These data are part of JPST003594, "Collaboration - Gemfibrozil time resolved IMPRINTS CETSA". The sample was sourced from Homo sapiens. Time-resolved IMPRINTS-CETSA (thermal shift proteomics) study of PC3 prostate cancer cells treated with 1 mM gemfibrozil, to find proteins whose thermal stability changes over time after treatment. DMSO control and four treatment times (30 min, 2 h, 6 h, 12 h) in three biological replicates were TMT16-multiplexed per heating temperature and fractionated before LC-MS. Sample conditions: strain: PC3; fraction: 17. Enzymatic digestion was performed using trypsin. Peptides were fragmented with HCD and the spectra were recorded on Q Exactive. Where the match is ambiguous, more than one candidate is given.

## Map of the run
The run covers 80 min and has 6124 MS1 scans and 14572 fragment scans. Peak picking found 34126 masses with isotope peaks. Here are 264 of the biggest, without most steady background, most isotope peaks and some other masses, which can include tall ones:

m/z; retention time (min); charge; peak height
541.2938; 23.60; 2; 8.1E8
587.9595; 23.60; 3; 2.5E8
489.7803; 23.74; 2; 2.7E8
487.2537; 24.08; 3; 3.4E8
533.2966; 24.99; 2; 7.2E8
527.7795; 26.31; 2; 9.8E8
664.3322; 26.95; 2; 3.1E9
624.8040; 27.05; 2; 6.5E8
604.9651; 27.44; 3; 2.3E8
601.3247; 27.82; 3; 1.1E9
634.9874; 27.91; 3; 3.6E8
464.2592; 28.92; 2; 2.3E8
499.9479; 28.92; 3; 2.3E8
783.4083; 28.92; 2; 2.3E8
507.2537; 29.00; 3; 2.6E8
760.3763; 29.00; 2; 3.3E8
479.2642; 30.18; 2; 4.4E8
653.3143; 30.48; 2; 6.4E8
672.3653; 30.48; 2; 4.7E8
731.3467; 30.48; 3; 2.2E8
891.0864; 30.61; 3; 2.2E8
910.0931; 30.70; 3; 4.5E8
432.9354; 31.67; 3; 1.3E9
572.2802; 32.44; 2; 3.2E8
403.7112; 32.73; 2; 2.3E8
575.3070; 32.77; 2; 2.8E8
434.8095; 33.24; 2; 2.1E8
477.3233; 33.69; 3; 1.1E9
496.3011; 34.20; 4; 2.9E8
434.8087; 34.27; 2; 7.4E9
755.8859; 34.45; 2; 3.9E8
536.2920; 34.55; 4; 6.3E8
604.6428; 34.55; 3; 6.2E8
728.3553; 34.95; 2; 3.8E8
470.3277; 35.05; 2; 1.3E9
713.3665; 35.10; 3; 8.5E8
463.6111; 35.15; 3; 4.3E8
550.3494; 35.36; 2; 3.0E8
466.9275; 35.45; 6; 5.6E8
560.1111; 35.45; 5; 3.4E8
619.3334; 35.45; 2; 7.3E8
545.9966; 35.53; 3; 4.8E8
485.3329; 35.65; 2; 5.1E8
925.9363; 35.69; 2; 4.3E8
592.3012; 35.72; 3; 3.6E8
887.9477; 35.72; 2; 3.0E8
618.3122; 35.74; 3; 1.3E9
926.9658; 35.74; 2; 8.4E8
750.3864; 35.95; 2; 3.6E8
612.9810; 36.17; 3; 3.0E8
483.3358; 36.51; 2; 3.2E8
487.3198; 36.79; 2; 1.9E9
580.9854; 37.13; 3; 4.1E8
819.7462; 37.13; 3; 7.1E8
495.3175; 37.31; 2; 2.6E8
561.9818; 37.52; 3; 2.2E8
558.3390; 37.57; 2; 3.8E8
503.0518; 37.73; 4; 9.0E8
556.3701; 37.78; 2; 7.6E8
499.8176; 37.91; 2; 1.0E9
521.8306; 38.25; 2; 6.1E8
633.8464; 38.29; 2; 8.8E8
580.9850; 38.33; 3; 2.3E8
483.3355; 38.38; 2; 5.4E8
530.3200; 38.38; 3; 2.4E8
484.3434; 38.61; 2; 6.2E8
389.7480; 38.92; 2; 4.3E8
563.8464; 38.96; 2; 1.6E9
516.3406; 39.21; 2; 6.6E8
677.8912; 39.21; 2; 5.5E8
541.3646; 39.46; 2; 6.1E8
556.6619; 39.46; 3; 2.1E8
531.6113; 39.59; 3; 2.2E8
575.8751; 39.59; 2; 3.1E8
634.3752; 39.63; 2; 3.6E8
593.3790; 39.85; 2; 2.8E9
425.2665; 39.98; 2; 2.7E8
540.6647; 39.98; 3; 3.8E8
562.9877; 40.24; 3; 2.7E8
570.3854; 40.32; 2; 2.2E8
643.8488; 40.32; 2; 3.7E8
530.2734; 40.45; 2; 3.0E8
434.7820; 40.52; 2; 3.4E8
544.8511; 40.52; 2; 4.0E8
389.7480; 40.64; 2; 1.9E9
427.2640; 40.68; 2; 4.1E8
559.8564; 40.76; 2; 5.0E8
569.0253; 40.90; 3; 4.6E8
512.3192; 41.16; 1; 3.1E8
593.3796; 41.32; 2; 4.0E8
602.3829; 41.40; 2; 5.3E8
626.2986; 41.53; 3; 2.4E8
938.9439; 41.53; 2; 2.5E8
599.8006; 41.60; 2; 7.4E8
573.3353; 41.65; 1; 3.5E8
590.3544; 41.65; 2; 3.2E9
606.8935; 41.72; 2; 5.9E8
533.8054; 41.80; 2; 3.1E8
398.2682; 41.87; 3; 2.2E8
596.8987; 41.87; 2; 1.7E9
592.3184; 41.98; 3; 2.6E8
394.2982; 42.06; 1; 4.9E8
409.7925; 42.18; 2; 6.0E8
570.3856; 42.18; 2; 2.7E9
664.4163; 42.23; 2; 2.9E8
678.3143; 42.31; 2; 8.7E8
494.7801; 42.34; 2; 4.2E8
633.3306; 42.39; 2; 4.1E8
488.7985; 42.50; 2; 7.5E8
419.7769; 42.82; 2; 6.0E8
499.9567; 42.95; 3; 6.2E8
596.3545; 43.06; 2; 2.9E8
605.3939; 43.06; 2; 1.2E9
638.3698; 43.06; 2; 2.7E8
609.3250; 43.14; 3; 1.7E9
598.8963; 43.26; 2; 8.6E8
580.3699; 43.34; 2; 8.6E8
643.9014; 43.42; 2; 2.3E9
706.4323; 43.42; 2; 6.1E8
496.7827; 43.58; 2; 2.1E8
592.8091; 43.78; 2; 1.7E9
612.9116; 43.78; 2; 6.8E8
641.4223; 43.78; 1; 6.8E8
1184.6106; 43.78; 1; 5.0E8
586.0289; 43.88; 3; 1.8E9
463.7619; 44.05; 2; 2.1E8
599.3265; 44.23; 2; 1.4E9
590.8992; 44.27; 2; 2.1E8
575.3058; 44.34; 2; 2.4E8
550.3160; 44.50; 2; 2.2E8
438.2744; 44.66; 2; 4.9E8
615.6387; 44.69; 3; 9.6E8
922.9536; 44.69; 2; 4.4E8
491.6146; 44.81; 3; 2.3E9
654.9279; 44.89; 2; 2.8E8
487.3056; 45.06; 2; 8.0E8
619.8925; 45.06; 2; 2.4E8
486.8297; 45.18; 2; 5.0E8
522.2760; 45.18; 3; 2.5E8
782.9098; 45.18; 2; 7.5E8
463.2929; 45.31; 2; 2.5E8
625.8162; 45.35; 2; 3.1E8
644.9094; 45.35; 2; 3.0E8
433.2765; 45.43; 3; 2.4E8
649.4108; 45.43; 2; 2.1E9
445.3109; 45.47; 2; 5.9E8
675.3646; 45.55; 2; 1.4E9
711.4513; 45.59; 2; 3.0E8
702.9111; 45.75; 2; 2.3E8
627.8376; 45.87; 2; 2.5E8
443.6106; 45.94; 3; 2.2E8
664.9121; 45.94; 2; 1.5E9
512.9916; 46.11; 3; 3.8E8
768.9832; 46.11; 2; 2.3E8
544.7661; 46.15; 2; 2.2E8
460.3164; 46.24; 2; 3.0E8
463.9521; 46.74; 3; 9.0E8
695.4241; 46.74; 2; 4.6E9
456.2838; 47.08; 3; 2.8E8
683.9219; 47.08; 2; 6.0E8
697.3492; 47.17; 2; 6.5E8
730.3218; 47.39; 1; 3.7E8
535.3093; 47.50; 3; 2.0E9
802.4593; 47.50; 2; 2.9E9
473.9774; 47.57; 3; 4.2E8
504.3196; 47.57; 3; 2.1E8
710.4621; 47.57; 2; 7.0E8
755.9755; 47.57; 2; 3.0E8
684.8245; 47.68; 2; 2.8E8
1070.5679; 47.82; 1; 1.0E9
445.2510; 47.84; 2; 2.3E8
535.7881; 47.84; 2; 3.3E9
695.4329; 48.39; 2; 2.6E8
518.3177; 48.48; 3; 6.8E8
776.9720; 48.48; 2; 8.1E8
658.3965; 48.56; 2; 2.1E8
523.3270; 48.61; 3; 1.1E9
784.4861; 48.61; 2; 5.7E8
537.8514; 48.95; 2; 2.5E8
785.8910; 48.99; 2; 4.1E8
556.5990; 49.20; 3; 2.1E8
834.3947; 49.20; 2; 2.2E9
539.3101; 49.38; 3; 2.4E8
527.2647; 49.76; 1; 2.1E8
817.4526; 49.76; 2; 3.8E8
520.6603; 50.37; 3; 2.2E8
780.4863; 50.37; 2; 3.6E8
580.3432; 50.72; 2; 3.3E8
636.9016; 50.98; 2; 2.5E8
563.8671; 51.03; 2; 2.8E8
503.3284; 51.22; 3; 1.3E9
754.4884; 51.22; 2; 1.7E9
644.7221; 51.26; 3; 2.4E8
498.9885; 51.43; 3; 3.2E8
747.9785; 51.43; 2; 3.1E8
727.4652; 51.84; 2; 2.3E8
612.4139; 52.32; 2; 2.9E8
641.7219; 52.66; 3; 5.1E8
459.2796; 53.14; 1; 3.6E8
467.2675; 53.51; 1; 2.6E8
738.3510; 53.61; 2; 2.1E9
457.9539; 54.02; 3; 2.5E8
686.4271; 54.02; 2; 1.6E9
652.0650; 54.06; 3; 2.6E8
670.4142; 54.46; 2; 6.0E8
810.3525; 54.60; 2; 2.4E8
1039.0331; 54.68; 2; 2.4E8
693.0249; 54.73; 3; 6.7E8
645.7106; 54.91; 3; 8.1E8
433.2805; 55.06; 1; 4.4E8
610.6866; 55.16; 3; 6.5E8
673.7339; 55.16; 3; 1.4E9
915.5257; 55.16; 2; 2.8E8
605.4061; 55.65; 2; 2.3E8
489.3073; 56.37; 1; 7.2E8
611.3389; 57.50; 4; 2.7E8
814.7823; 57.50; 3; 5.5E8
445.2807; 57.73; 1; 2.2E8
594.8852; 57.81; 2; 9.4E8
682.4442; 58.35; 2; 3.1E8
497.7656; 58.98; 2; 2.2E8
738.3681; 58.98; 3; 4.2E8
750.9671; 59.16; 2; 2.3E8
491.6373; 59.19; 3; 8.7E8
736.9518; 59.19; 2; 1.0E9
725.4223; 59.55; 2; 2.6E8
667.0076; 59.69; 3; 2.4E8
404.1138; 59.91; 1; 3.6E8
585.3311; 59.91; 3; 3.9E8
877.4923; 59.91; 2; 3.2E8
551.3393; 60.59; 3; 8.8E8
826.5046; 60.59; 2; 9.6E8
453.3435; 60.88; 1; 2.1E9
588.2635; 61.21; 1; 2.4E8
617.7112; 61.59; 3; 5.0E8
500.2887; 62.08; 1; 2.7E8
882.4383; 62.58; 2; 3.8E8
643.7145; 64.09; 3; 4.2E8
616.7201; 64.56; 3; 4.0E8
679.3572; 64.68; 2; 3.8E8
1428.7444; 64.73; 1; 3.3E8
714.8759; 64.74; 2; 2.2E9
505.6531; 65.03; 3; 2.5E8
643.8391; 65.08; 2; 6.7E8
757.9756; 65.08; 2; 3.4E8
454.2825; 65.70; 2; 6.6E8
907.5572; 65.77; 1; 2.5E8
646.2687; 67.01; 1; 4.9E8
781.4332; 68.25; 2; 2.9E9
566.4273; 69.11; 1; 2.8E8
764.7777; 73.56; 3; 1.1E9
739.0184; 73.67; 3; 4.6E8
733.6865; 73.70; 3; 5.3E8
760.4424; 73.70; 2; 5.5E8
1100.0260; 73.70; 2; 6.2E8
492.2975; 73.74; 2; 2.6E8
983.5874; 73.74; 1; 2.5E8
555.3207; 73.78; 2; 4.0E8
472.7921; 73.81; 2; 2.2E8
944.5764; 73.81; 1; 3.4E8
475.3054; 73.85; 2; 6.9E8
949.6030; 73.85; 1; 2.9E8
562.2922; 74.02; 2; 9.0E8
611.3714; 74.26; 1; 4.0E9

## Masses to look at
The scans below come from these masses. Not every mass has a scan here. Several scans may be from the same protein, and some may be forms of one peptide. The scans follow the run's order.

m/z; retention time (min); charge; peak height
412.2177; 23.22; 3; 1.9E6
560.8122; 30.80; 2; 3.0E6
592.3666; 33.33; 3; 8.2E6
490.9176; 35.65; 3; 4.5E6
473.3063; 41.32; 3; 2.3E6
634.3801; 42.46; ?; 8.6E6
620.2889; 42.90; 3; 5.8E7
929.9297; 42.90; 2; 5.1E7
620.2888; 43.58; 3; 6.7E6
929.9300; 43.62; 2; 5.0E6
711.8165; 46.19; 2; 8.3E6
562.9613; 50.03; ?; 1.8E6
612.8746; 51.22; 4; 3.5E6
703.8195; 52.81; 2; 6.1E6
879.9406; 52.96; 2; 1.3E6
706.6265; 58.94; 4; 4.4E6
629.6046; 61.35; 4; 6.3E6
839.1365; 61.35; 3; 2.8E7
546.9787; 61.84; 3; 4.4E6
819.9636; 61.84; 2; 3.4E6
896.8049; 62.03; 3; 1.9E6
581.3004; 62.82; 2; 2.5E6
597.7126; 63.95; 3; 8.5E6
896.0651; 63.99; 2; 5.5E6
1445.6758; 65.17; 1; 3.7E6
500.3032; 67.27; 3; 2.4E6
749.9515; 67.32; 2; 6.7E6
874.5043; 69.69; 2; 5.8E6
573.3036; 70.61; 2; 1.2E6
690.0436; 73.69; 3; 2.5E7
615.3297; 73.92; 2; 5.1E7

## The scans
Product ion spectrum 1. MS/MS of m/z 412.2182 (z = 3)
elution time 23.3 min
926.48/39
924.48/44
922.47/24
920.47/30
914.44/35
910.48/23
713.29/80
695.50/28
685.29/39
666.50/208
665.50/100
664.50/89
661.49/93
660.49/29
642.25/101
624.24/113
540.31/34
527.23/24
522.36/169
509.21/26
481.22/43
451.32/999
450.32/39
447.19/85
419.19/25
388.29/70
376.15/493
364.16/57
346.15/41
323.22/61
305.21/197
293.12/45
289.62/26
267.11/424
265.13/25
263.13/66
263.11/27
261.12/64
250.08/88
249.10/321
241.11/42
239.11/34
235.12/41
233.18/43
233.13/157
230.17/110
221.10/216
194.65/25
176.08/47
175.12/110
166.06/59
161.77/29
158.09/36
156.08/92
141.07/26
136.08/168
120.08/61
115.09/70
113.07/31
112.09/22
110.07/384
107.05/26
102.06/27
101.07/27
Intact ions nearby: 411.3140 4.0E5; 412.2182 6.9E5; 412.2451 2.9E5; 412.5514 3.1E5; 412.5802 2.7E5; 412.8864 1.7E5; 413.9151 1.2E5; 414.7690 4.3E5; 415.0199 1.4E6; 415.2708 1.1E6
Fragment ions: a1 (102.06), immonium H (110.07), immonium Y (136.08), PY-CO internal (233.13), HP internal (235.12), a2 (239.11), b2-H2O (249.10), PY internal (261.12), b2 (267.11), whole tag (305.21), b3-H2O (346.15), b3 (364.16), PYD internal (376.15), PYDA internal (447.19), y1 (451.32), b4-H2O (509.21), y2 (522.36), b4 (527.23), b5-H2O (624.24), b5 (642.25), a6 (685.29), b6 (713.29)
Proposed peptides:
1. EHPYDAAK[+304.2071], 99%

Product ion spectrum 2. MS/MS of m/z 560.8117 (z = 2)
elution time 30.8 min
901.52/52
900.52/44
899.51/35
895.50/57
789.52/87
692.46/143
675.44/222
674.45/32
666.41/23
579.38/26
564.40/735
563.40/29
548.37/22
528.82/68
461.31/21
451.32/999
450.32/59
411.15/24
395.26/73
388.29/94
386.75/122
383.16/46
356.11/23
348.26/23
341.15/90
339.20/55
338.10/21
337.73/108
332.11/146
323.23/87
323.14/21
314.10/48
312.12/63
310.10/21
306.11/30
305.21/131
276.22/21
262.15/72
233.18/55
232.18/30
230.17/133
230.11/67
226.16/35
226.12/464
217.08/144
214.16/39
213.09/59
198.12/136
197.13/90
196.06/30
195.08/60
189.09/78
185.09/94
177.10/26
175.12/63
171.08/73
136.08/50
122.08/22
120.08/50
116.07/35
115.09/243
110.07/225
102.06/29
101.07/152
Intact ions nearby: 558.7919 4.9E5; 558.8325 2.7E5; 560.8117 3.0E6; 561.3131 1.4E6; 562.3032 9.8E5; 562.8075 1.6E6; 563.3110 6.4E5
Fragment ions: immonium Q (101.07), DP-CO internal (185.09), a2 (189.09), PQ-CO internal (198.12), DP internal (213.09), b2 (217.08), PQ internal (226.12), whole tag (305.21), b3-H2O (314.10), b3 (332.11), PQL internal (339.20), DPQ internal (341.15), y4-NH3²⁺ (386.75), y4²⁺ (395.26), b4-H2O (411.15), y1 (451.32), y2 (564.40), y3-H2O (674.45), y3-NH3 (675.44), y3 (692.46), y4 (789.52)
Proposed peptides:
1. TDDPQLK[+304.2071], 50%
2. TDDPQIK[+304.2071], 50%
Leucine and isoleucine cannot be told apart here.

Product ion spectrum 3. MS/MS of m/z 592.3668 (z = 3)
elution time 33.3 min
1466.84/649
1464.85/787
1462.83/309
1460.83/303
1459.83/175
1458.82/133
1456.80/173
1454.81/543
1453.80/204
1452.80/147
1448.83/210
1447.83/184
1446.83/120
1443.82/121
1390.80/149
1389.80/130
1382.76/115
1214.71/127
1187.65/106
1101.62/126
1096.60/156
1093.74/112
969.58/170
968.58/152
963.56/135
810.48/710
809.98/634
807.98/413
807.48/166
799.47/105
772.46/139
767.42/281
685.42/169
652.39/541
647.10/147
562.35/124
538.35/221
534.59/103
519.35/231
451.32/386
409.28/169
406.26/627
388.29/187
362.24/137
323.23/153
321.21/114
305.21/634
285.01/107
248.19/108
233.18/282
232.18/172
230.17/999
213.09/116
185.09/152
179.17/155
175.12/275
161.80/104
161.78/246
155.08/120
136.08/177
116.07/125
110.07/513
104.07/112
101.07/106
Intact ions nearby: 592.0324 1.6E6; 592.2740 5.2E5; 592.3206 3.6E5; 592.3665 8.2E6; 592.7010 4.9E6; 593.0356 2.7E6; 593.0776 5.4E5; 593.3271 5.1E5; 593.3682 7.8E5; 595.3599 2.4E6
Fragment ions: whole tag (305.21), b1 (406.26), y1 (451.32), b2 (519.35), y2 (538.35), b5²⁺ (562.35), y3 (652.39), y7²⁺ (685.42), y4 (767.42)
Proposed peptides:
1. [+304.2071]-TLGK[+304.2071]DNSK[+304.2071], 99%

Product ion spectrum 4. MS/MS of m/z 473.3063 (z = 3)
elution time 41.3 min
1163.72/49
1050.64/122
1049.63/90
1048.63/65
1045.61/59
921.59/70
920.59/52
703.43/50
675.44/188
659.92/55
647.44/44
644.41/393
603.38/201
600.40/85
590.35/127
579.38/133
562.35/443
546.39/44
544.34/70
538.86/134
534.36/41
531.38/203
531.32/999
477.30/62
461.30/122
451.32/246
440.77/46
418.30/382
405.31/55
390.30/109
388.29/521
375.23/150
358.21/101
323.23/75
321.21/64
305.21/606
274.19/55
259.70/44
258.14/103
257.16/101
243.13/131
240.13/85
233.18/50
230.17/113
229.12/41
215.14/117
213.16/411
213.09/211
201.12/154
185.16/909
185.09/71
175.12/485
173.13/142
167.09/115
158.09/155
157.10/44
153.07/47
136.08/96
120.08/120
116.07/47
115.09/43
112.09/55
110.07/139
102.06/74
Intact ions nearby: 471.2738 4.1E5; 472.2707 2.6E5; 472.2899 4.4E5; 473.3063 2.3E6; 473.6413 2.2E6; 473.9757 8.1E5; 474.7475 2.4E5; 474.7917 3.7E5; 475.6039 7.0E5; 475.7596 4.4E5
Fragment ions: immonium E (102.06), immonium R-NH3 (112.09), y1-NH3 (158.09), y1 (175.12), a2 (185.16), b2 (213.16), GVT-H2O internal (240.13), y2-NH3 (257.16), GVT internal (258.14), y2 (274.19), whole tag (305.21), y3-NH3 (358.21), y3 (375.23), y5 (531.32), y7²⁺ (538.86), y8²⁺ (603.38), y6 (644.41), y9²⁺ (659.92), LEK[+304.2071] internal (675.44)
Proposed peptides:
1. VLEK[+304.2071]LGVTVR, 99%

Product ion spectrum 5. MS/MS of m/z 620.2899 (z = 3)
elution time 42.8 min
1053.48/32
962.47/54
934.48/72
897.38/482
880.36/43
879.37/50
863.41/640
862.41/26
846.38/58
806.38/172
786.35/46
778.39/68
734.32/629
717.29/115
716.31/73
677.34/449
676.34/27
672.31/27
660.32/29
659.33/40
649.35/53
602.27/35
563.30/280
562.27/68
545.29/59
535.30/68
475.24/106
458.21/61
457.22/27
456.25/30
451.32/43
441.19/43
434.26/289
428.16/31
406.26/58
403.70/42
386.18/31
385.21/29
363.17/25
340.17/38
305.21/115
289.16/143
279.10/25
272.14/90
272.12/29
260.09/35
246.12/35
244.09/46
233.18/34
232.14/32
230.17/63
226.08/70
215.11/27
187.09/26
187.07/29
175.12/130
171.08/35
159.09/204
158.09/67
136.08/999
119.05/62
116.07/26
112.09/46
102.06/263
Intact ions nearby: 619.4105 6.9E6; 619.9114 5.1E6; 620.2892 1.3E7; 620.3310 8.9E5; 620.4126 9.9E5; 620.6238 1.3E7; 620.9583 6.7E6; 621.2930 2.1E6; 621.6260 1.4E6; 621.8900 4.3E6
Fragment ions: immonium E (102.06), immonium R-NH3 (112.09), immonium Y (136.08), y1-NH3 (158.09), immonium W (159.09), y1 (175.12), EG internal (187.07), y2-NH3 (215.11), EN-H2O internal (226.08), y2 (232.14), EN internal (244.09), N[+0.9840]GS internal (260.09), y3-NH3 (272.14), YN[+0.9840] internal (279.10), y3 (289.16), whole tag (305.21), a1 (406.26), b1 (434.26), y4-NH3 (458.21), y4 (475.24), a2 (535.30), b2-H2O (545.29), y5 (562.27), b2 (563.30), y6-NH3 (602.27), a3 (649.35), b3-H2O (659.33), b3-NH3 (660.32), b3 (677.34), y7-H2O (716.31), y7-NH3 (717.29), y7 (734.32), a4 (778.39), b4 (806.38), b5-NH3 (846.38), b5 (863.41), y8-H2O (879.37), y8-NH3 (880.36), y8 (897.38), a6 (934.48), b6 (962.47), y10 (1053.48)
Proposed peptides:
1. [+304.2071]-EENEGVYN[+0.9840]GSWGGR, 95%

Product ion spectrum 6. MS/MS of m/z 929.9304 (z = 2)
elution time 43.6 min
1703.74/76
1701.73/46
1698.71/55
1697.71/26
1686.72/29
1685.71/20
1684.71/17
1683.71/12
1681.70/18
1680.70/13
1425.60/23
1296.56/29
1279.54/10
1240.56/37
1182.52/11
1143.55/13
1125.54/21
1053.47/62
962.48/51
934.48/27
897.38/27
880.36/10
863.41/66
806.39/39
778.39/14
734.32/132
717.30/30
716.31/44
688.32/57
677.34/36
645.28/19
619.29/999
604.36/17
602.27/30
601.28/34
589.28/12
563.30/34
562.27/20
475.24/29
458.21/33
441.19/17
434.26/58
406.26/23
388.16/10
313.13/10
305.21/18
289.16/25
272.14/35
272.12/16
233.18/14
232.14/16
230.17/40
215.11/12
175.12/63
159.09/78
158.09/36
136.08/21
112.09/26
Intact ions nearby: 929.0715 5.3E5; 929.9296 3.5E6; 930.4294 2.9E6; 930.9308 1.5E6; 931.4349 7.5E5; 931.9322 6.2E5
Same neutral mass as scan 5, in a different charge state. Shared peaks include that scan's y1, y2, y3, y4, y5, y7, y8 and y10.
Fragment ions: immonium R-NH3 (112.09), immonium Y (136.08), y1-NH3 (158.09), immonium W (159.09), y1 (175.12), y2-NH3 (215.11), y2 (232.14), y3-NH3 (272.14), y3 (289.16), whole tag (305.21), GSWG internal (388.16), a1 (406.26), b1 (434.26), y4-NH3 (458.21), y4 (475.24), y5 (562.27), b2 (563.30), y6-H2O (601.28), y6-NH3 (602.27), y6 (619.29), b3 (677.34), y7-H2O (716.31), y7-NH3 (717.30), y7 (734.32), a4 (778.39), b4 (806.39), b5 (863.41), y8-NH3 (880.36), y8 (897.38), a6 (934.48), b6 (962.48), y10 (1053.47), b7 (1125.54), y11 (1182.52), b8 (1240.56), y12-NH3 (1279.54), y12 (1296.56), y13 (1425.60)
Proposed peptides:
1. [+304.2071]-EENEGVYN[+0.9840]GSWGGR, 99%

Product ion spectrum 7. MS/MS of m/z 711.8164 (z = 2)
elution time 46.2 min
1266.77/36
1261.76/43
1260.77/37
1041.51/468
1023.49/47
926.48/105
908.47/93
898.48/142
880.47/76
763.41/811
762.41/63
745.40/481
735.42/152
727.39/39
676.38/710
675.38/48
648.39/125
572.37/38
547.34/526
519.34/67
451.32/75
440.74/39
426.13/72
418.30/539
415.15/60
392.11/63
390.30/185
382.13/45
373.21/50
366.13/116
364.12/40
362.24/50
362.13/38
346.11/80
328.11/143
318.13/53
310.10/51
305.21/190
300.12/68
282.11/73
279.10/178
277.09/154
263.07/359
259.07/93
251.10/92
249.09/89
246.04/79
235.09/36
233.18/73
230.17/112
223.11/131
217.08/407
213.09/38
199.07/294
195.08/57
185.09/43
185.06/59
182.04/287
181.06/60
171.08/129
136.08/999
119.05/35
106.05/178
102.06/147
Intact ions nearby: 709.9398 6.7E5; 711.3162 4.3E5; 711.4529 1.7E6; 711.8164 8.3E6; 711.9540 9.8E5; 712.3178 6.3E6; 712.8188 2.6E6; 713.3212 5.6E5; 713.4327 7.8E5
Fragment ions: immonium E (102.06), y1 (106.05), immonium Y (136.08), y2-H2O (217.08), SY-CO internal (223.11), y2 (235.09), M[+15.9949]E-CO internal (249.09), SY internal (251.10), M[+15.9949]E-H2O internal (259.07), DM[+15.9949] internal (263.07), M[+15.9949]E internal (277.09), YD internal (279.10), whole tag (305.21), y3-CH4SO (318.13), y3-H2O (364.12), SYD internal (366.13), y3 (382.13), a1 (390.30), DM[+15.9949]E internal (392.11), b1 (418.30), YDM[+15.9949] internal (426.13), a2 (519.34), b2 (547.34), a3 (648.39), b3 (676.38), a4 (735.42), b4-H2O (745.40), b4 (763.41), a5 (898.48), b5-H2O (908.47), b5 (926.48), b6-H2O (1023.49), b6 (1041.51)
Proposed peptides:
1. [+304.2071]-LEESYDM[+15.9949]ES, 99%

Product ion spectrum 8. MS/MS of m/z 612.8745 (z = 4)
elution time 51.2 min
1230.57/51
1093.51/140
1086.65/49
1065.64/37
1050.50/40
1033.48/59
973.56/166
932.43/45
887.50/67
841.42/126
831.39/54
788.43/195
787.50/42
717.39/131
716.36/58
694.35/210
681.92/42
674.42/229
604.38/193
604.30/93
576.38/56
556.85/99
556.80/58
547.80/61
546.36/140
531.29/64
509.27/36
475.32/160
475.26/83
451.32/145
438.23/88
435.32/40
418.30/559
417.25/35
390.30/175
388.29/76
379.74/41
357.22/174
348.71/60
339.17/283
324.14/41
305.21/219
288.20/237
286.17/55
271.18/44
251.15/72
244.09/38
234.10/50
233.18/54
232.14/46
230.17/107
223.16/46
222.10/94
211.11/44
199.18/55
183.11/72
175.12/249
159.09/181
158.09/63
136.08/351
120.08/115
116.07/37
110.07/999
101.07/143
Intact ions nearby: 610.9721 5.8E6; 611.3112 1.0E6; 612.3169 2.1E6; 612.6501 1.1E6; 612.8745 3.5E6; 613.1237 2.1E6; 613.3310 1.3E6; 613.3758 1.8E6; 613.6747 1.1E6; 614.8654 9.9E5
Fragment ions: immonium Q (101.07), immonium H (110.07), whole tag (305.21), a1 (390.30), b1 (418.30), y1 (451.32), b2 (475.32), b3 (546.36), y4²⁺ (556.85), b4 (674.42), y6²⁺ (681.92), b5 (787.50), b7 (973.56), b8 (1086.65)
Proposed peptides:
1. [+304.2071]-LGAQLADLHLDNK[+304.2071]K[+304.2071], 99%

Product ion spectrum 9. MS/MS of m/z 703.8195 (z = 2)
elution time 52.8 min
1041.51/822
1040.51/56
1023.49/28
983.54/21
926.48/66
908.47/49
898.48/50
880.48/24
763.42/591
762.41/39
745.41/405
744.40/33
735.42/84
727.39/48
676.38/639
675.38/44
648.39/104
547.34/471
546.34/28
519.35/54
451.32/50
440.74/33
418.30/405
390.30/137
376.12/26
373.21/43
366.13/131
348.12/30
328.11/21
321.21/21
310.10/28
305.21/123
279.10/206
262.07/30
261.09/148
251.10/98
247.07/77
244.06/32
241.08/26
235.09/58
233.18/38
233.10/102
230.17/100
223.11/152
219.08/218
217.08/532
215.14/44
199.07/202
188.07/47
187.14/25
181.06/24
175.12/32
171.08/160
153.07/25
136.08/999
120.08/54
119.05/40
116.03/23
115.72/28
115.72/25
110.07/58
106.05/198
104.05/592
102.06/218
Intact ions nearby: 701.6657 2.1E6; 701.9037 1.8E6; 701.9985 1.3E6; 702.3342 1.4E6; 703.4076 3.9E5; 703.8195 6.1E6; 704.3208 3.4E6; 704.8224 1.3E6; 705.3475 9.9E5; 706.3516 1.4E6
Compared with scan 7, this peptide measures about 15.99 Da lighter. The peaks in common include scan 7's b1, b2, b3, b4, b5, b6, y1 and y2. Shifted by that mass: that scan's y3 to 366.13.
Fragment ions: immonium E (102.06), immonium M (104.05), y1 (106.05), immonium Y (136.08), y2-H2O (217.08), DM-CO internal (219.08), SY-CO internal (223.11), ME-CO internal (233.10), y2 (235.09), DM internal (247.07), SY internal (251.10), ME internal (261.09), YD internal (279.10), whole tag (305.21), y3-H2O (348.12), y3 (366.13), DME internal (376.12), a1 (390.30), b1 (418.30), a2 (519.35), b2 (547.34), a3 (648.39), b3 (676.38), a4 (735.42), b4-H2O (745.41), b4 (763.42), a5 (898.48), b5-H2O (908.47), b5 (926.48), b6-H2O (1023.49), b6 (1041.51)
Proposed peptides:
1. [+304.2071]-LEESYDMES, 99%

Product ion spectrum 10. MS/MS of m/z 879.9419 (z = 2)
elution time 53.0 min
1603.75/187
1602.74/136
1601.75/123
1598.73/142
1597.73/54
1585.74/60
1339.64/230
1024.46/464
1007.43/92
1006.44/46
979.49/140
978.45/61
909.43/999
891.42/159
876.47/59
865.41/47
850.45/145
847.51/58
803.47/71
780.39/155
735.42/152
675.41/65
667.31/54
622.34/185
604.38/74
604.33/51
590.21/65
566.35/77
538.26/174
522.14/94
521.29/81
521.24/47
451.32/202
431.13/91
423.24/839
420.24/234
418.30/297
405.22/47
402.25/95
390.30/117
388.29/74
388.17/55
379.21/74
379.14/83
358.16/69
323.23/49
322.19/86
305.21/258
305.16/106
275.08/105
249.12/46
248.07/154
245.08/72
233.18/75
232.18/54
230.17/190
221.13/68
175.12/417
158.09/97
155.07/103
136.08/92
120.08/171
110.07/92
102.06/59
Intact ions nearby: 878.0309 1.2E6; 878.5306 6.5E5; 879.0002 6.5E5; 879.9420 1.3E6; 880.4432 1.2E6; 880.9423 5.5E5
Fragment ions: immonium E (102.06), immonium F (120.08), y1-NH3 (158.09), y1 (175.12), TF-CO internal (221.13), N[+0.9840]E internal (245.08), TF internal (249.12), y2-NH3 (305.16), whole tag (305.21), y2 (322.19), IN[+0.9840]E internal (358.16), y3-H2O (405.22), b1 (420.24), y3 (423.24), y4-NH3 (521.24), b2 (521.29), y4 (538.26), b3-H2O (604.33), b3 (622.34), y5 (667.31), b4 (735.42), y6 (780.39), b5 (850.45), y7-H2O (891.42), y7 (909.43), b6 (979.49), y8-H2O (1006.44), y8-NH3 (1007.43), y8 (1024.46), y11 (1339.64)
Proposed peptides:
1. [+304.2071]-DTTIN[+0.9840]EIEDTFR, 99%

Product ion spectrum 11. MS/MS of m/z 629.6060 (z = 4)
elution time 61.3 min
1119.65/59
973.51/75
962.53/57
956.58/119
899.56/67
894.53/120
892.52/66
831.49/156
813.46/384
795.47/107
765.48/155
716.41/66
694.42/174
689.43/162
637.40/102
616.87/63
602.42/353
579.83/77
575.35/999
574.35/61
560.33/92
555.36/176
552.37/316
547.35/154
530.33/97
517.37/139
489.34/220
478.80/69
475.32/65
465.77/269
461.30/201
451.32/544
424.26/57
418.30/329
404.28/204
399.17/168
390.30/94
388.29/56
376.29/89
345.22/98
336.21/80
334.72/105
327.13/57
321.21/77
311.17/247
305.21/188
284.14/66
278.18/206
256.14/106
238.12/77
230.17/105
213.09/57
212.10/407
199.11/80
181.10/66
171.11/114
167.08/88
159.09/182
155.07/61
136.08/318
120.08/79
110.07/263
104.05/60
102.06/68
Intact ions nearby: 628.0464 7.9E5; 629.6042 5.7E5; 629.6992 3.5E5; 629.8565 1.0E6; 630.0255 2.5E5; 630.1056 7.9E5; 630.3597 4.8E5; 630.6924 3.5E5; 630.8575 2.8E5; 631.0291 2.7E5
Fragment ions: immonium H (110.07), immonium Y (136.08), immonium W (159.09), NP internal (212.10), DP internal (213.09), PW-CO internal (256.14), PW internal (284.14), whole tag (305.21), PNV internal (311.17), DPN internal (327.13), y3-H2O²⁺ (336.21), y3²⁺ (345.22), a1 (376.29), PWD internal (399.17), b1 (404.28), PNVL internal (424.26), y1 (451.32), b2 (461.30), y6²⁺ (478.80), a3 (547.35), y2 (552.37), y7²⁺ (560.33), b3 (575.35), y8²⁺ (616.87), y3 (689.43), y5 (899.56), y6 (956.58), b6 (973.51), y7 (1119.65)
Proposed peptides:
1. [+304.2071]-VGNPWDPNVLYGPLHTK[+304.2071], 99%

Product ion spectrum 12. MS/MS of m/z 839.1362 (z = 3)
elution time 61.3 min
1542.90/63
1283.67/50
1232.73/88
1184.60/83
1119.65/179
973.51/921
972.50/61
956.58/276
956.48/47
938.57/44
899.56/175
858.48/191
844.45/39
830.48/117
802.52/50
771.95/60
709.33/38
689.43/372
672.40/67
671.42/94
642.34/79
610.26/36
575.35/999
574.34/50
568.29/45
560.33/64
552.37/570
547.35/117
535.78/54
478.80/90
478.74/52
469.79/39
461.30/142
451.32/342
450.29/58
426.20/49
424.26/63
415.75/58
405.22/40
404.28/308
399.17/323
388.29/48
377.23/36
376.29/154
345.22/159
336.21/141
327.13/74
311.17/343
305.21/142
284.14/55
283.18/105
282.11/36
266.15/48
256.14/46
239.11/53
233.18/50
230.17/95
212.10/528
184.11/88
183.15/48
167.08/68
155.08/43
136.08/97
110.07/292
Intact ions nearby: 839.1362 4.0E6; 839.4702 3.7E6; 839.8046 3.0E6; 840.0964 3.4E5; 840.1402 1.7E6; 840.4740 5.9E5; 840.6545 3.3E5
The same neutral mass as scan 11, at another charge and at about the same time. The peaks in common include that scan's y2, y3, y3²⁺, y5, y6, y6²⁺, y7 and y7²⁺.
Fragment ions: immonium H (110.07), immonium Y (136.08), GP internal (155.08), NP-CO internal (184.11), NP internal (212.10), HT internal (239.11), PW-CO internal (256.14), PW internal (284.14), whole tag (305.21), PNV internal (311.17), DPN internal (327.13), y3-H2O²⁺ (336.21), y3²⁺ (345.22), a1 (376.29), PWD internal (399.17), b1 (404.28), GPLH internal (405.22), PNVL internal (424.26), DPNV internal (426.20), y5²⁺ (450.29), y1 (451.32), b2 (461.30), y6-H2O²⁺ (469.79), y6²⁺ (478.80), a3 (547.35), y2 (552.37), y7²⁺ (560.33), b3 (575.35), PWDPN internal (610.26), y3-H2O (671.42), b4 (672.40), y3 (689.43), PWDPNV internal (709.33), y11²⁺ (771.95), a5 (830.48), b5 (858.48), y5 (899.56), y6-H2O (938.57), b6-NH3 (956.48), y6 (956.58), b6 (973.51), y7 (1119.65), b8 (1184.60), y8 (1232.73), b9 (1283.67), y11 (1542.90)
Proposed peptides:
1. [+304.2071]-VGNPWDPNVLYGPLHTK[+304.2071], 99%

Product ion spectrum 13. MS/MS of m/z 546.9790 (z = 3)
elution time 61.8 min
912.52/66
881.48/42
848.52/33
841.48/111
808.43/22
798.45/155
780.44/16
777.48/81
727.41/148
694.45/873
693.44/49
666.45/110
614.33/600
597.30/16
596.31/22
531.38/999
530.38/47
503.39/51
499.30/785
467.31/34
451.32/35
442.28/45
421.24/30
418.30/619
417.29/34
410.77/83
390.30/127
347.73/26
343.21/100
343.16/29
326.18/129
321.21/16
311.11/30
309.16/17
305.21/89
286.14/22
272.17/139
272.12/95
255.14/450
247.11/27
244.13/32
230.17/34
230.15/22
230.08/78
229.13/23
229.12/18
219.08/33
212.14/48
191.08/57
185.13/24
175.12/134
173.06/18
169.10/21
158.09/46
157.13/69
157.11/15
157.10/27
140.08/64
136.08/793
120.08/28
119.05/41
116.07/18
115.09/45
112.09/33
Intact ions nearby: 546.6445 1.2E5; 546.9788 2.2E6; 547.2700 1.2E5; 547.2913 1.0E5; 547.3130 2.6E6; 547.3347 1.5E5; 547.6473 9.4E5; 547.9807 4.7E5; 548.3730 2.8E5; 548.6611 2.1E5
Fragment ions: immonium R-NH3 (112.09), immonium Y (136.08), GV internal (157.10), y1-H2O (157.11), AI-CO internal (157.13), y1-NH3 (158.09), AP internal (169.10), DG internal (173.06), y1 (175.12), AI internal (185.13), M[+15.9949]A-CO internal (191.08), M[+15.9949]A internal (219.08), ID internal (229.12), y2-NH3 (255.14), DGV internal (272.12), y2 (272.17), IDG internal (286.14), whole tag (305.21), YM[+15.9949] internal (311.11), y3-NH3 (326.18), DGVA internal (343.16), y3 (343.21), a1 (390.30), b1 (418.30), y4 (442.28), y5 (499.30), a2 (503.39), b2 (531.38), y6-H2O (596.31), y6-NH3 (597.30), y6 (614.33), a3 (666.45), b3 (694.45), y7 (727.41), b4-CH4SO (777.48), y8-H2O (780.44), y8 (798.45), b4 (841.48), b5-CH4SO (848.52), y9-CH4SO (881.48), b5 (912.52)
Proposed peptides:
1. [+304.2071]-LLYM[+15.9949]AIDGVAPR, 99%

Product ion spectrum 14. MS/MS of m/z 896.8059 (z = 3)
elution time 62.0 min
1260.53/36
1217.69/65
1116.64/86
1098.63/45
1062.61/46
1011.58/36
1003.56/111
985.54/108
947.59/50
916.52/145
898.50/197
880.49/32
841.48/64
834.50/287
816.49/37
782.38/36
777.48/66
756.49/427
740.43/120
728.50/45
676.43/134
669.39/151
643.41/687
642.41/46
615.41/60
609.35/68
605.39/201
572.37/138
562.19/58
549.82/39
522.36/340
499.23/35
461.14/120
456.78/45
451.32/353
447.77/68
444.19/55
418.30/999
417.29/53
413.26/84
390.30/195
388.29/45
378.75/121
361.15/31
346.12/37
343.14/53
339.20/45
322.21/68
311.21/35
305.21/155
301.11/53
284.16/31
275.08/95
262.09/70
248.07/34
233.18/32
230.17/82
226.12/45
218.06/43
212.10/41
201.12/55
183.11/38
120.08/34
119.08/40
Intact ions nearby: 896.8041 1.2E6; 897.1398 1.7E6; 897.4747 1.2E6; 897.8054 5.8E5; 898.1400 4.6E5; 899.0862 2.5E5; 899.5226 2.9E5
Fragment ions: SL-H2O internal (183.11), SL internal (201.12), C[+57.0215]G internal (218.06), PGA internal (226.12), C[+57.0215]S internal (248.07), TC[+57.0215] internal (262.09), C[+57.0215]GG internal (275.08), GGAD internal (301.11), whole tag (305.21), PGAI internal (339.20), IC[+57.0215]S-H2O internal (343.14), C[+57.0215]GGA internal (346.12), IC[+57.0215]S internal (361.15), a1 (390.30), b1 (418.30), y1 (451.32), PGAIC[+57.0215] internal (499.23), y2 (522.36), b3 (572.37), y3-CH4SO (605.39), a4 (615.41), b4 (643.41), y3 (669.39), y4-CH4SO (676.43), a5 (728.50), y4 (740.43), b5 (756.49), y5-CH4SO (777.48), y6-CH4SO (834.50), y5 (841.48), y6-H2O (880.49), y6 (898.50), b6 (916.52), y7-CH4SO (947.59), b7-H2O (985.54), b7 (1003.56), y7 (1011.58), y8-CH4SO (1062.61), b8-H2O (1098.63), b8 (1116.64), b9 (1217.69)
Proposed peptides:
1. [+304.2071]-LPGAIC[+57.0215]SLTC[+57.0215]GGADIGTAM[+15.9949]AK[+304.2071], 99%

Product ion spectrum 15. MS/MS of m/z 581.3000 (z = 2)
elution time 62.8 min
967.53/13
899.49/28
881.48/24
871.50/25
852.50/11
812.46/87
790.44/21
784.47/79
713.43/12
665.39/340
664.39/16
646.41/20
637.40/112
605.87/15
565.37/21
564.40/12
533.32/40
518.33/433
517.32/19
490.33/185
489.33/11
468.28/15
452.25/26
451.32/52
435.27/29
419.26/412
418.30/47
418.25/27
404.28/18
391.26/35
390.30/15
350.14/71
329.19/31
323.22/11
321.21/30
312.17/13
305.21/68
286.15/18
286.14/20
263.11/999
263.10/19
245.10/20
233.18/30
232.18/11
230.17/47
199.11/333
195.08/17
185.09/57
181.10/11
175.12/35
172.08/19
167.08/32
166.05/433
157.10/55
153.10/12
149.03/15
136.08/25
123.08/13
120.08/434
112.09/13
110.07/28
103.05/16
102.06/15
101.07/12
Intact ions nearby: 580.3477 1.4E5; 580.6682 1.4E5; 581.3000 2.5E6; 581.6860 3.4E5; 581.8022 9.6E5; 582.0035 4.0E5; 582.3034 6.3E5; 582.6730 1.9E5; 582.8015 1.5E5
Fragment ions: y1-CH4SO (102.06), immonium F (120.08), SP-CO internal (157.10), y1 (166.05), SP-H2O internal (167.08), SP internal (185.09), y2-CH4SO (199.11), y2-H2O (245.10), y2 (263.11), y3-CH4SO (286.14), whole tag (305.21), y3 (350.14), a1 (391.26), b1 (419.26), a2 (490.33), b2 (518.33), a3 (637.40), b3 (665.39), a4 (784.47), b4 (812.46), a5 (871.50), b5-H2O (881.48), b5 (899.49)
Proposed peptides:
1. [+304.2071]-NVFFSPM[+15.9949], 99%

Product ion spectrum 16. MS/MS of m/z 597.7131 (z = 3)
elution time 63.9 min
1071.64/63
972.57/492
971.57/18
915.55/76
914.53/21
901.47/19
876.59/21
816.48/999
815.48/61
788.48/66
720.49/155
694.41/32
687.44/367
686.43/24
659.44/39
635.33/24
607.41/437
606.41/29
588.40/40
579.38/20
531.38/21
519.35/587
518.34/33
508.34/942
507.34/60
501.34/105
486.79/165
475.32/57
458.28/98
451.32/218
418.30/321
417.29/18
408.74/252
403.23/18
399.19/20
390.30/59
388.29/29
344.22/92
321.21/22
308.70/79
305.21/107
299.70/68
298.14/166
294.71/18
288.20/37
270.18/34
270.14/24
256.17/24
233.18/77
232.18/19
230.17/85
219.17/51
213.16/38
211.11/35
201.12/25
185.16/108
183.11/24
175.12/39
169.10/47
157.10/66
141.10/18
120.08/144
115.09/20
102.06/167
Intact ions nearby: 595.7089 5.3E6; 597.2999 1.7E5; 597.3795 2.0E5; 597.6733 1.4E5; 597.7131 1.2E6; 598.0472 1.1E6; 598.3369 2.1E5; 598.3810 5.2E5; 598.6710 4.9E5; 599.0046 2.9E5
Fragment ions: immonium E (102.06), PA-CO internal (141.10), VG internal (157.10), PA internal (169.10), VL-CO internal (185.16), VL internal (213.16), VGV internal (256.17), TPA internal (270.14), GVL internal (270.18), PAE internal (298.14), whole tag (305.21), a1 (390.30), TPAE internal (399.19), b1 (418.30), y1 (451.32), b2-H2O (501.34), y2 (508.34), b2 (519.35), a3 (588.40), y3 (607.41), a4 (659.44), b4 (687.44), y4 (720.49), a5 (788.48), b5 (816.48), y6 (876.59), b6 (915.55), b7 (972.57), b8 (1071.64)
Proposed peptides:
1. [+304.2071]-ITPAEVGVLVGK[+304.2071], 99%

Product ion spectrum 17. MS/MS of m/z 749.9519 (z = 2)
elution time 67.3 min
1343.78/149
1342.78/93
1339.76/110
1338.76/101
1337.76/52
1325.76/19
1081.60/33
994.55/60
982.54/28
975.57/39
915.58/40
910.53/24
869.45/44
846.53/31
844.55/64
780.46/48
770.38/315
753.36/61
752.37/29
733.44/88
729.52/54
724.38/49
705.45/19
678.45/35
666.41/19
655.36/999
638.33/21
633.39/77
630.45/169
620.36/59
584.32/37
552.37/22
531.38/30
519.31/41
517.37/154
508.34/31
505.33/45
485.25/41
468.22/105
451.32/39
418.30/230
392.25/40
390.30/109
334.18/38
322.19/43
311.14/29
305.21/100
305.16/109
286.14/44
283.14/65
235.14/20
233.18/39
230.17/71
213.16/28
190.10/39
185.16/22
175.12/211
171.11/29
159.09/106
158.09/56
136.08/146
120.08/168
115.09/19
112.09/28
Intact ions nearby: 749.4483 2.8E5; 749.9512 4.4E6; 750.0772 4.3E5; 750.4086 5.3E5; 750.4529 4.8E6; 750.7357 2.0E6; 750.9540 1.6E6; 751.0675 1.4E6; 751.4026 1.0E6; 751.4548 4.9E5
Fragment ions: immonium R-NH3 (112.09), immonium F (120.08), immonium Y (136.08), y1-NH3 (158.09), AV internal (171.11), y1 (175.12), VL-CO internal (185.16), VL internal (213.16), YF-CO internal (283.14), VN[+0.9840]A internal (286.14), y2-NH3 (305.16), whole tag (305.21), YF internal (311.14), y2 (322.19), AVY internal (334.18), a1 (390.30), b1 (418.30), y3-NH3 (468.22), y3 (485.25), b2 (517.37), y4 (584.32), b3 (630.45), y5-NH3 (638.33), y5 (655.36), b4 (729.52), y6-NH3 (753.36), y6 (770.38), b5 (844.55), y7 (869.45), b6 (915.58), y8 (982.54), y9 (1081.60)
Proposed peptides:
1. [+304.2071]-LVLVN[+0.9840]AVYFR, 99%

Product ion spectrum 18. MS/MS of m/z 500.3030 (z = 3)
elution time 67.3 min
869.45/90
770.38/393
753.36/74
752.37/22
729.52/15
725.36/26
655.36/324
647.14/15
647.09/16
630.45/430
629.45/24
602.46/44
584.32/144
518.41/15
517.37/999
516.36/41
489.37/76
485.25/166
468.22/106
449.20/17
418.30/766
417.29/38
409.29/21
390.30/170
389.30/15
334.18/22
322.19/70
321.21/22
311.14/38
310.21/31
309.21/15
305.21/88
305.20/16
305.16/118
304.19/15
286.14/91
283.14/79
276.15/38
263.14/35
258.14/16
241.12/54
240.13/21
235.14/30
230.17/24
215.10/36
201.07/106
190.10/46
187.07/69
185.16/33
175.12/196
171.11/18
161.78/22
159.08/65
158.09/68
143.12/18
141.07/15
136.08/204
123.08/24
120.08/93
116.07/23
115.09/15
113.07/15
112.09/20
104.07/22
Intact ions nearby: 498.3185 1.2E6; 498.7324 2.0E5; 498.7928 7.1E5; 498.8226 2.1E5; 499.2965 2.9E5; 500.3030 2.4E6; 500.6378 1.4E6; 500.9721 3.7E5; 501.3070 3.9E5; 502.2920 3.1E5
The same neutral mass as scan 17, at another charge and at about the same time. Recurring here: that scan's b4, y1, y2, y3, y4, y5, y6 and y7.
Fragment ions: immonium R-NH3 (112.09), immonium F (120.08), immonium Y (136.08), AV-CO internal (143.12), y1-NH3 (158.09), N[+0.9840]A-CO internal (159.08), AV internal (171.11), y1 (175.12), N[+0.9840]A internal (187.07), VN[+0.9840] internal (215.10), VY-CO internal (235.14), VY internal (263.14), YF-CO internal (283.14), VN[+0.9840]A internal (286.14), y2-NH3 (305.16), whole tag (305.21), YF internal (311.14), y2 (322.19), AVY internal (334.18), a1 (390.30), b1 (418.30), N[+0.9840]AVY internal (449.20), y3-NH3 (468.22), y3 (485.25), a2 (489.37), b2 (517.37), y4 (584.32), a3 (602.46), b3 (630.45), y5 (655.36), b4 (729.52), y6-NH3 (753.36), y6 (770.38), y7 (869.45)
Proposed peptides:
1. [+304.2071]-LVLVN[+0.9840]AVYFR, 99%

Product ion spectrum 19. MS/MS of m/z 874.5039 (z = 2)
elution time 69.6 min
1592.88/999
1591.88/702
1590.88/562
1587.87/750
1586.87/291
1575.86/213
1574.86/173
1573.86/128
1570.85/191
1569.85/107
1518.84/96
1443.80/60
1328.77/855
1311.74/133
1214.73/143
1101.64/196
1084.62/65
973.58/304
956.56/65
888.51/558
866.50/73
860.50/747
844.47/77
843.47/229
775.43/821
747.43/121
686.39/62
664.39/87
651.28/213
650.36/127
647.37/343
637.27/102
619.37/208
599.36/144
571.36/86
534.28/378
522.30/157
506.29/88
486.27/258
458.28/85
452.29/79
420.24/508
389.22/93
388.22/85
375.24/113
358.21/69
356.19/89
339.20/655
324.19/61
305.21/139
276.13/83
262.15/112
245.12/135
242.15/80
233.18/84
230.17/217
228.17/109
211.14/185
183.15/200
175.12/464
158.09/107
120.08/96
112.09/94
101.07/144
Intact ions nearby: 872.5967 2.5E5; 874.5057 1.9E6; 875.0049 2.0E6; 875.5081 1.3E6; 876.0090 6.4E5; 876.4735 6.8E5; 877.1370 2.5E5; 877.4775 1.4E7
Fragment ions: immonium Q (101.07), immonium R-NH3 (112.09), immonium F (120.08), y1-NH3 (158.09), y1 (175.12), LP-CO internal (183.15), LP internal (211.14), LQ internal (242.15), y2-NH3 (245.12), y2 (262.15), QF internal (276.13), whole tag (305.21), QLP internal (339.20), NLQ internal (356.19), y3-NH3 (358.21), y3 (375.24), LQF internal (389.22), b1 (420.24), LQLP internal (452.29), PLQF internal (486.27), a2 (506.29), y4 (522.30), b2 (534.28), y10-NH3²⁺ (599.36), a3 (619.37), b3 (647.37), y5 (650.36), PLQFLS internal (686.39), a4 (747.43), b4 (775.43), y7-NH3 (843.47), y7 (860.50), b5 (888.51), y8-NH3 (956.56), y8 (973.58), y9-NH3 (1084.62), y9 (1101.64), y10 (1214.73), y11-NH3 (1311.74), y11 (1328.77)
Proposed peptides:
1. [+304.2071]-DNLQLPLQFLSR, 99%

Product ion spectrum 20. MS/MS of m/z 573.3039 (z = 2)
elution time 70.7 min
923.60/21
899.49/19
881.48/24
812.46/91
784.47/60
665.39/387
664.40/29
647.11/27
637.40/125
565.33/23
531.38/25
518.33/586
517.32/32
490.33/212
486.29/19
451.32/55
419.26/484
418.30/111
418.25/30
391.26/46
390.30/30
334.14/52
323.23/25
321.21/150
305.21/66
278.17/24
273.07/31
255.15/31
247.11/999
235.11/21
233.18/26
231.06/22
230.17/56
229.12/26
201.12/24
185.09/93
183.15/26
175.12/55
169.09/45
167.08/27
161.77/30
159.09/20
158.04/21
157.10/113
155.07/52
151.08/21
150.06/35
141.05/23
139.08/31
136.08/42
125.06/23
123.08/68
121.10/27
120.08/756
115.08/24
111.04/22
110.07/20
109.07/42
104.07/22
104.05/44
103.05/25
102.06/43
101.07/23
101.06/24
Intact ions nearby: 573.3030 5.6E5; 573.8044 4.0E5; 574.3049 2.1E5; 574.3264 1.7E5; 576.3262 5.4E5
Relative to scan 15, the neutral mass is about 15.99 Da lighter. Recurring here: scan 15's b1, b2, b3, b4 and b5. Shifted by that mass: that scan's y1 to 150.06, y2 to 247.11, y3 to 334.14.
Fragment ions: immonium M (104.05), immonium F (120.08), y1 (150.06), SP-CO internal (157.10), SP-H2O internal (167.08), SP internal (185.09), FS internal (235.11), y2 (247.11), whole tag (305.21), y3 (334.14), a1 (391.26), b1 (419.26), a2 (490.33), b2 (518.33), a3 (637.40), b3 (665.39), a4 (784.47), b4 (812.46), b5-H2O (881.48), b5 (899.49)
Proposed peptides:
1. [+304.2071]-NVFFSPM, 98%

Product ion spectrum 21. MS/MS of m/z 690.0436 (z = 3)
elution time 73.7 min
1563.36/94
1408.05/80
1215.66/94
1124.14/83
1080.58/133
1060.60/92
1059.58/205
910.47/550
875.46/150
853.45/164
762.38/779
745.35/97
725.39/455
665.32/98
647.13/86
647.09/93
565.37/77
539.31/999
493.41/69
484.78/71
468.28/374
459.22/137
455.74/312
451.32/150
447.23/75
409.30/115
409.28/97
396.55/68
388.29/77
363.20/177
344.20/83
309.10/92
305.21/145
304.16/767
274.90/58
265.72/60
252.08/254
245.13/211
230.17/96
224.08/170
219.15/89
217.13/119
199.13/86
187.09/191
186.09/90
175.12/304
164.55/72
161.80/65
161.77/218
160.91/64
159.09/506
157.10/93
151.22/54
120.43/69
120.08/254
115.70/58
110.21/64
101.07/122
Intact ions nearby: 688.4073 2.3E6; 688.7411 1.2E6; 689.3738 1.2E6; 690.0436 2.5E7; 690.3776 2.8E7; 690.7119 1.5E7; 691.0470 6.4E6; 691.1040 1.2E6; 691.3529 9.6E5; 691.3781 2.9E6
Fragment ions: immonium Q (101.07), immonium F (120.08), GV internal (157.10), immonium W (159.09), y1 (175.12), QG internal (186.09), PF-CO internal (217.13), PF internal (245.13), y2 (304.16), whole tag (305.21), PFV internal (344.20), PFVD internal (459.22), b1 (468.28), b2 (539.31), y5 (665.32), b3 (725.39), y6-NH3 (745.35), y6 (762.38), b4 (853.45), y7 (875.46), b5 (910.47), y9 (1059.58), b7 (1080.58), y11 (1215.66)
Proposed peptides:
1. [+304.2071]-YAWQGVALLPFVDER, 99%

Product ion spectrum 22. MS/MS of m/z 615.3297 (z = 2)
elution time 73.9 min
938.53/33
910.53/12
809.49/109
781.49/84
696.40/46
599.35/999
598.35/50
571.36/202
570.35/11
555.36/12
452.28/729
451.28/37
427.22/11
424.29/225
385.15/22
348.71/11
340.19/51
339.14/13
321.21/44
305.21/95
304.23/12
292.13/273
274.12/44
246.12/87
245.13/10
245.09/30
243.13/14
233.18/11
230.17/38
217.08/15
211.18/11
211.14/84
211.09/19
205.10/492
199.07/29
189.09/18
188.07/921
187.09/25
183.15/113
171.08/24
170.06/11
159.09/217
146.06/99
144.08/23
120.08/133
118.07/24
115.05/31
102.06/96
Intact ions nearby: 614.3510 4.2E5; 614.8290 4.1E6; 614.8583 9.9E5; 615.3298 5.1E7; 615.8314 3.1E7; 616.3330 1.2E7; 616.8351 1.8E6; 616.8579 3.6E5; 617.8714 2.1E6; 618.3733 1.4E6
Fragment ions: immonium E (102.06), immonium F (120.08), immonium W (159.09), PL-CO internal (183.15), y1-H2O (187.09), ES-CO internal (189.09), ES-H2O internal (199.07), y1 (205.10), PL internal (211.14), ES internal (217.08), LE internal (243.13), FP internal (245.13), y2-H2O (274.12), y2 (292.13), whole tag (305.21), PLE internal (340.19), a1 (424.29), PLES internal (427.22), b1 (452.28), a2 (571.36), b2 (599.35), b3 (696.40), a4 (781.49), b4 (809.49), a5 (910.53), b5 (938.53)
Proposed peptides:
1. [+304.2071]-FFPLESW, 99%

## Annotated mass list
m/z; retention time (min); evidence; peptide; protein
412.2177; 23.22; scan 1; EHPYDAAK[+304.2071]; ATP6V1F
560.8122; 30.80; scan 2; TDDPQLK[+304.2071] (I or L uncertain); ATF1 (or a close relative)
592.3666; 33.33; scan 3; [+304.2071]-TLGK[+304.2071]DNSK[+304.2071]; SERPINB6
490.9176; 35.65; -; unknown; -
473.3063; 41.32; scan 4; VLEK[+304.2071]LGVTVR; ACTR2
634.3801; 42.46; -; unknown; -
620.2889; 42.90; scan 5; [+304.2071]-EENEGVYN[+0.9840]GSWGGR; ALDH7A1
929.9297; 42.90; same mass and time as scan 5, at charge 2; [+304.2071]-EENEGVYN[+0.9840]GSWGGR; ALDH7A1
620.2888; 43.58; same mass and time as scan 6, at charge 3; [+304.2071]-EENEGVYN[+0.9840]GSWGGR; ALDH7A1
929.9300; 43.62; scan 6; [+304.2071]-EENEGVYN[+0.9840]GSWGGR; ALDH7A1
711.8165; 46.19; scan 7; [+304.2071]-LEESYDM[+15.9949]ES; SERPINB6
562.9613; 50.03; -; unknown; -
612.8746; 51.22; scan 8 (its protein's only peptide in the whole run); [+304.2071]-LGAQLADLHLDNK[+304.2071]K[+304.2071]; FN3KRP (rests on one peptide)
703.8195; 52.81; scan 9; [+304.2071]-LEESYDMES; SERPINB6
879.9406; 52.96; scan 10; [+304.2071]-DTTIN[+0.9840]EIEDTFR; ATP6V1F
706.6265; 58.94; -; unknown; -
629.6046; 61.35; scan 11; [+304.2071]-VGNPWDPNVLYGPLHTK[+304.2071]; ALDH7A1
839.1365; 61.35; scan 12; [+304.2071]-VGNPWDPNVLYGPLHTK[+304.2071]; ALDH7A1
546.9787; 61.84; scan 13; [+304.2071]-LLYM[+15.9949]AIDGVAPR; XRN2
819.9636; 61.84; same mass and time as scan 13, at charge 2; [+304.2071]-LLYM[+15.9949]AIDGVAPR; XRN2
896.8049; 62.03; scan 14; [+304.2071]-LPGAIC[+57.0215]SLTC[+57.0215]GGADIGTAM[+15.9949]AK[+304.2071]; ALDH7A1
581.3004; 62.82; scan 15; [+304.2071]-NVFFSPM[+15.9949]; SERPINB6 (or a close relative)
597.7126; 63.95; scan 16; [+304.2071]-ITPAEVGVLVGK[+304.2071]; PFN1
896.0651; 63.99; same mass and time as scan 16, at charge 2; [+304.2071]-ITPAEVGVLVGK[+304.2071]; PFN1
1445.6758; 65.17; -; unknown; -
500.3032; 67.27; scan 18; [+304.2071]-LVLVN[+0.9840]AVYFR; SERPINB6
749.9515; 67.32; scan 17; [+304.2071]-LVLVN[+0.9840]AVYFR; SERPINB6
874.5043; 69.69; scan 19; [+304.2071]-DNLQLPLQFLSR; NPC1
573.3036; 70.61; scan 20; [+304.2071]-NVFFSPM; SERPINB6 (or a close relative)
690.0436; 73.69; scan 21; [+304.2071]-YAWQGVALLPFVDER; XRN2
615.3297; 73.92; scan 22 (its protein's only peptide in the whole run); [+304.2071]-FFPLESW; DDT (rests on one peptide)

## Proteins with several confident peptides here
- Scans 1 and 10: 2 peptides of V-type proton ATPase subunit F (ATP6V1F, Q16864). These scans cover residues 42-53 and 95-102 of its 119 residues.
- Scans 3, 7, 9, 15, 17, 18 and 20: 4 peptides of Serpin B6 (SERPINB6, P35237). These scans cover residues 18-32, 161-170 and 276-284 of its 376 residues. 1 of the peptides could also come from a close relative.
- Scans 5, 6, 11, 12 and 14: 3 peptides of Alpha-aminoadipic semialdehyde dehydrogenase (ALDH7A1, P49419). These scans cover residues 49-62, 243-263 and 359-375 of its 539 residues.
- Scans 13 and 21: 2 peptides of 5'-3' exoribonuclease 2 (XRN2, Q9H0D6). These scans cover residues 97-108 and 642-656 of its 950 residues.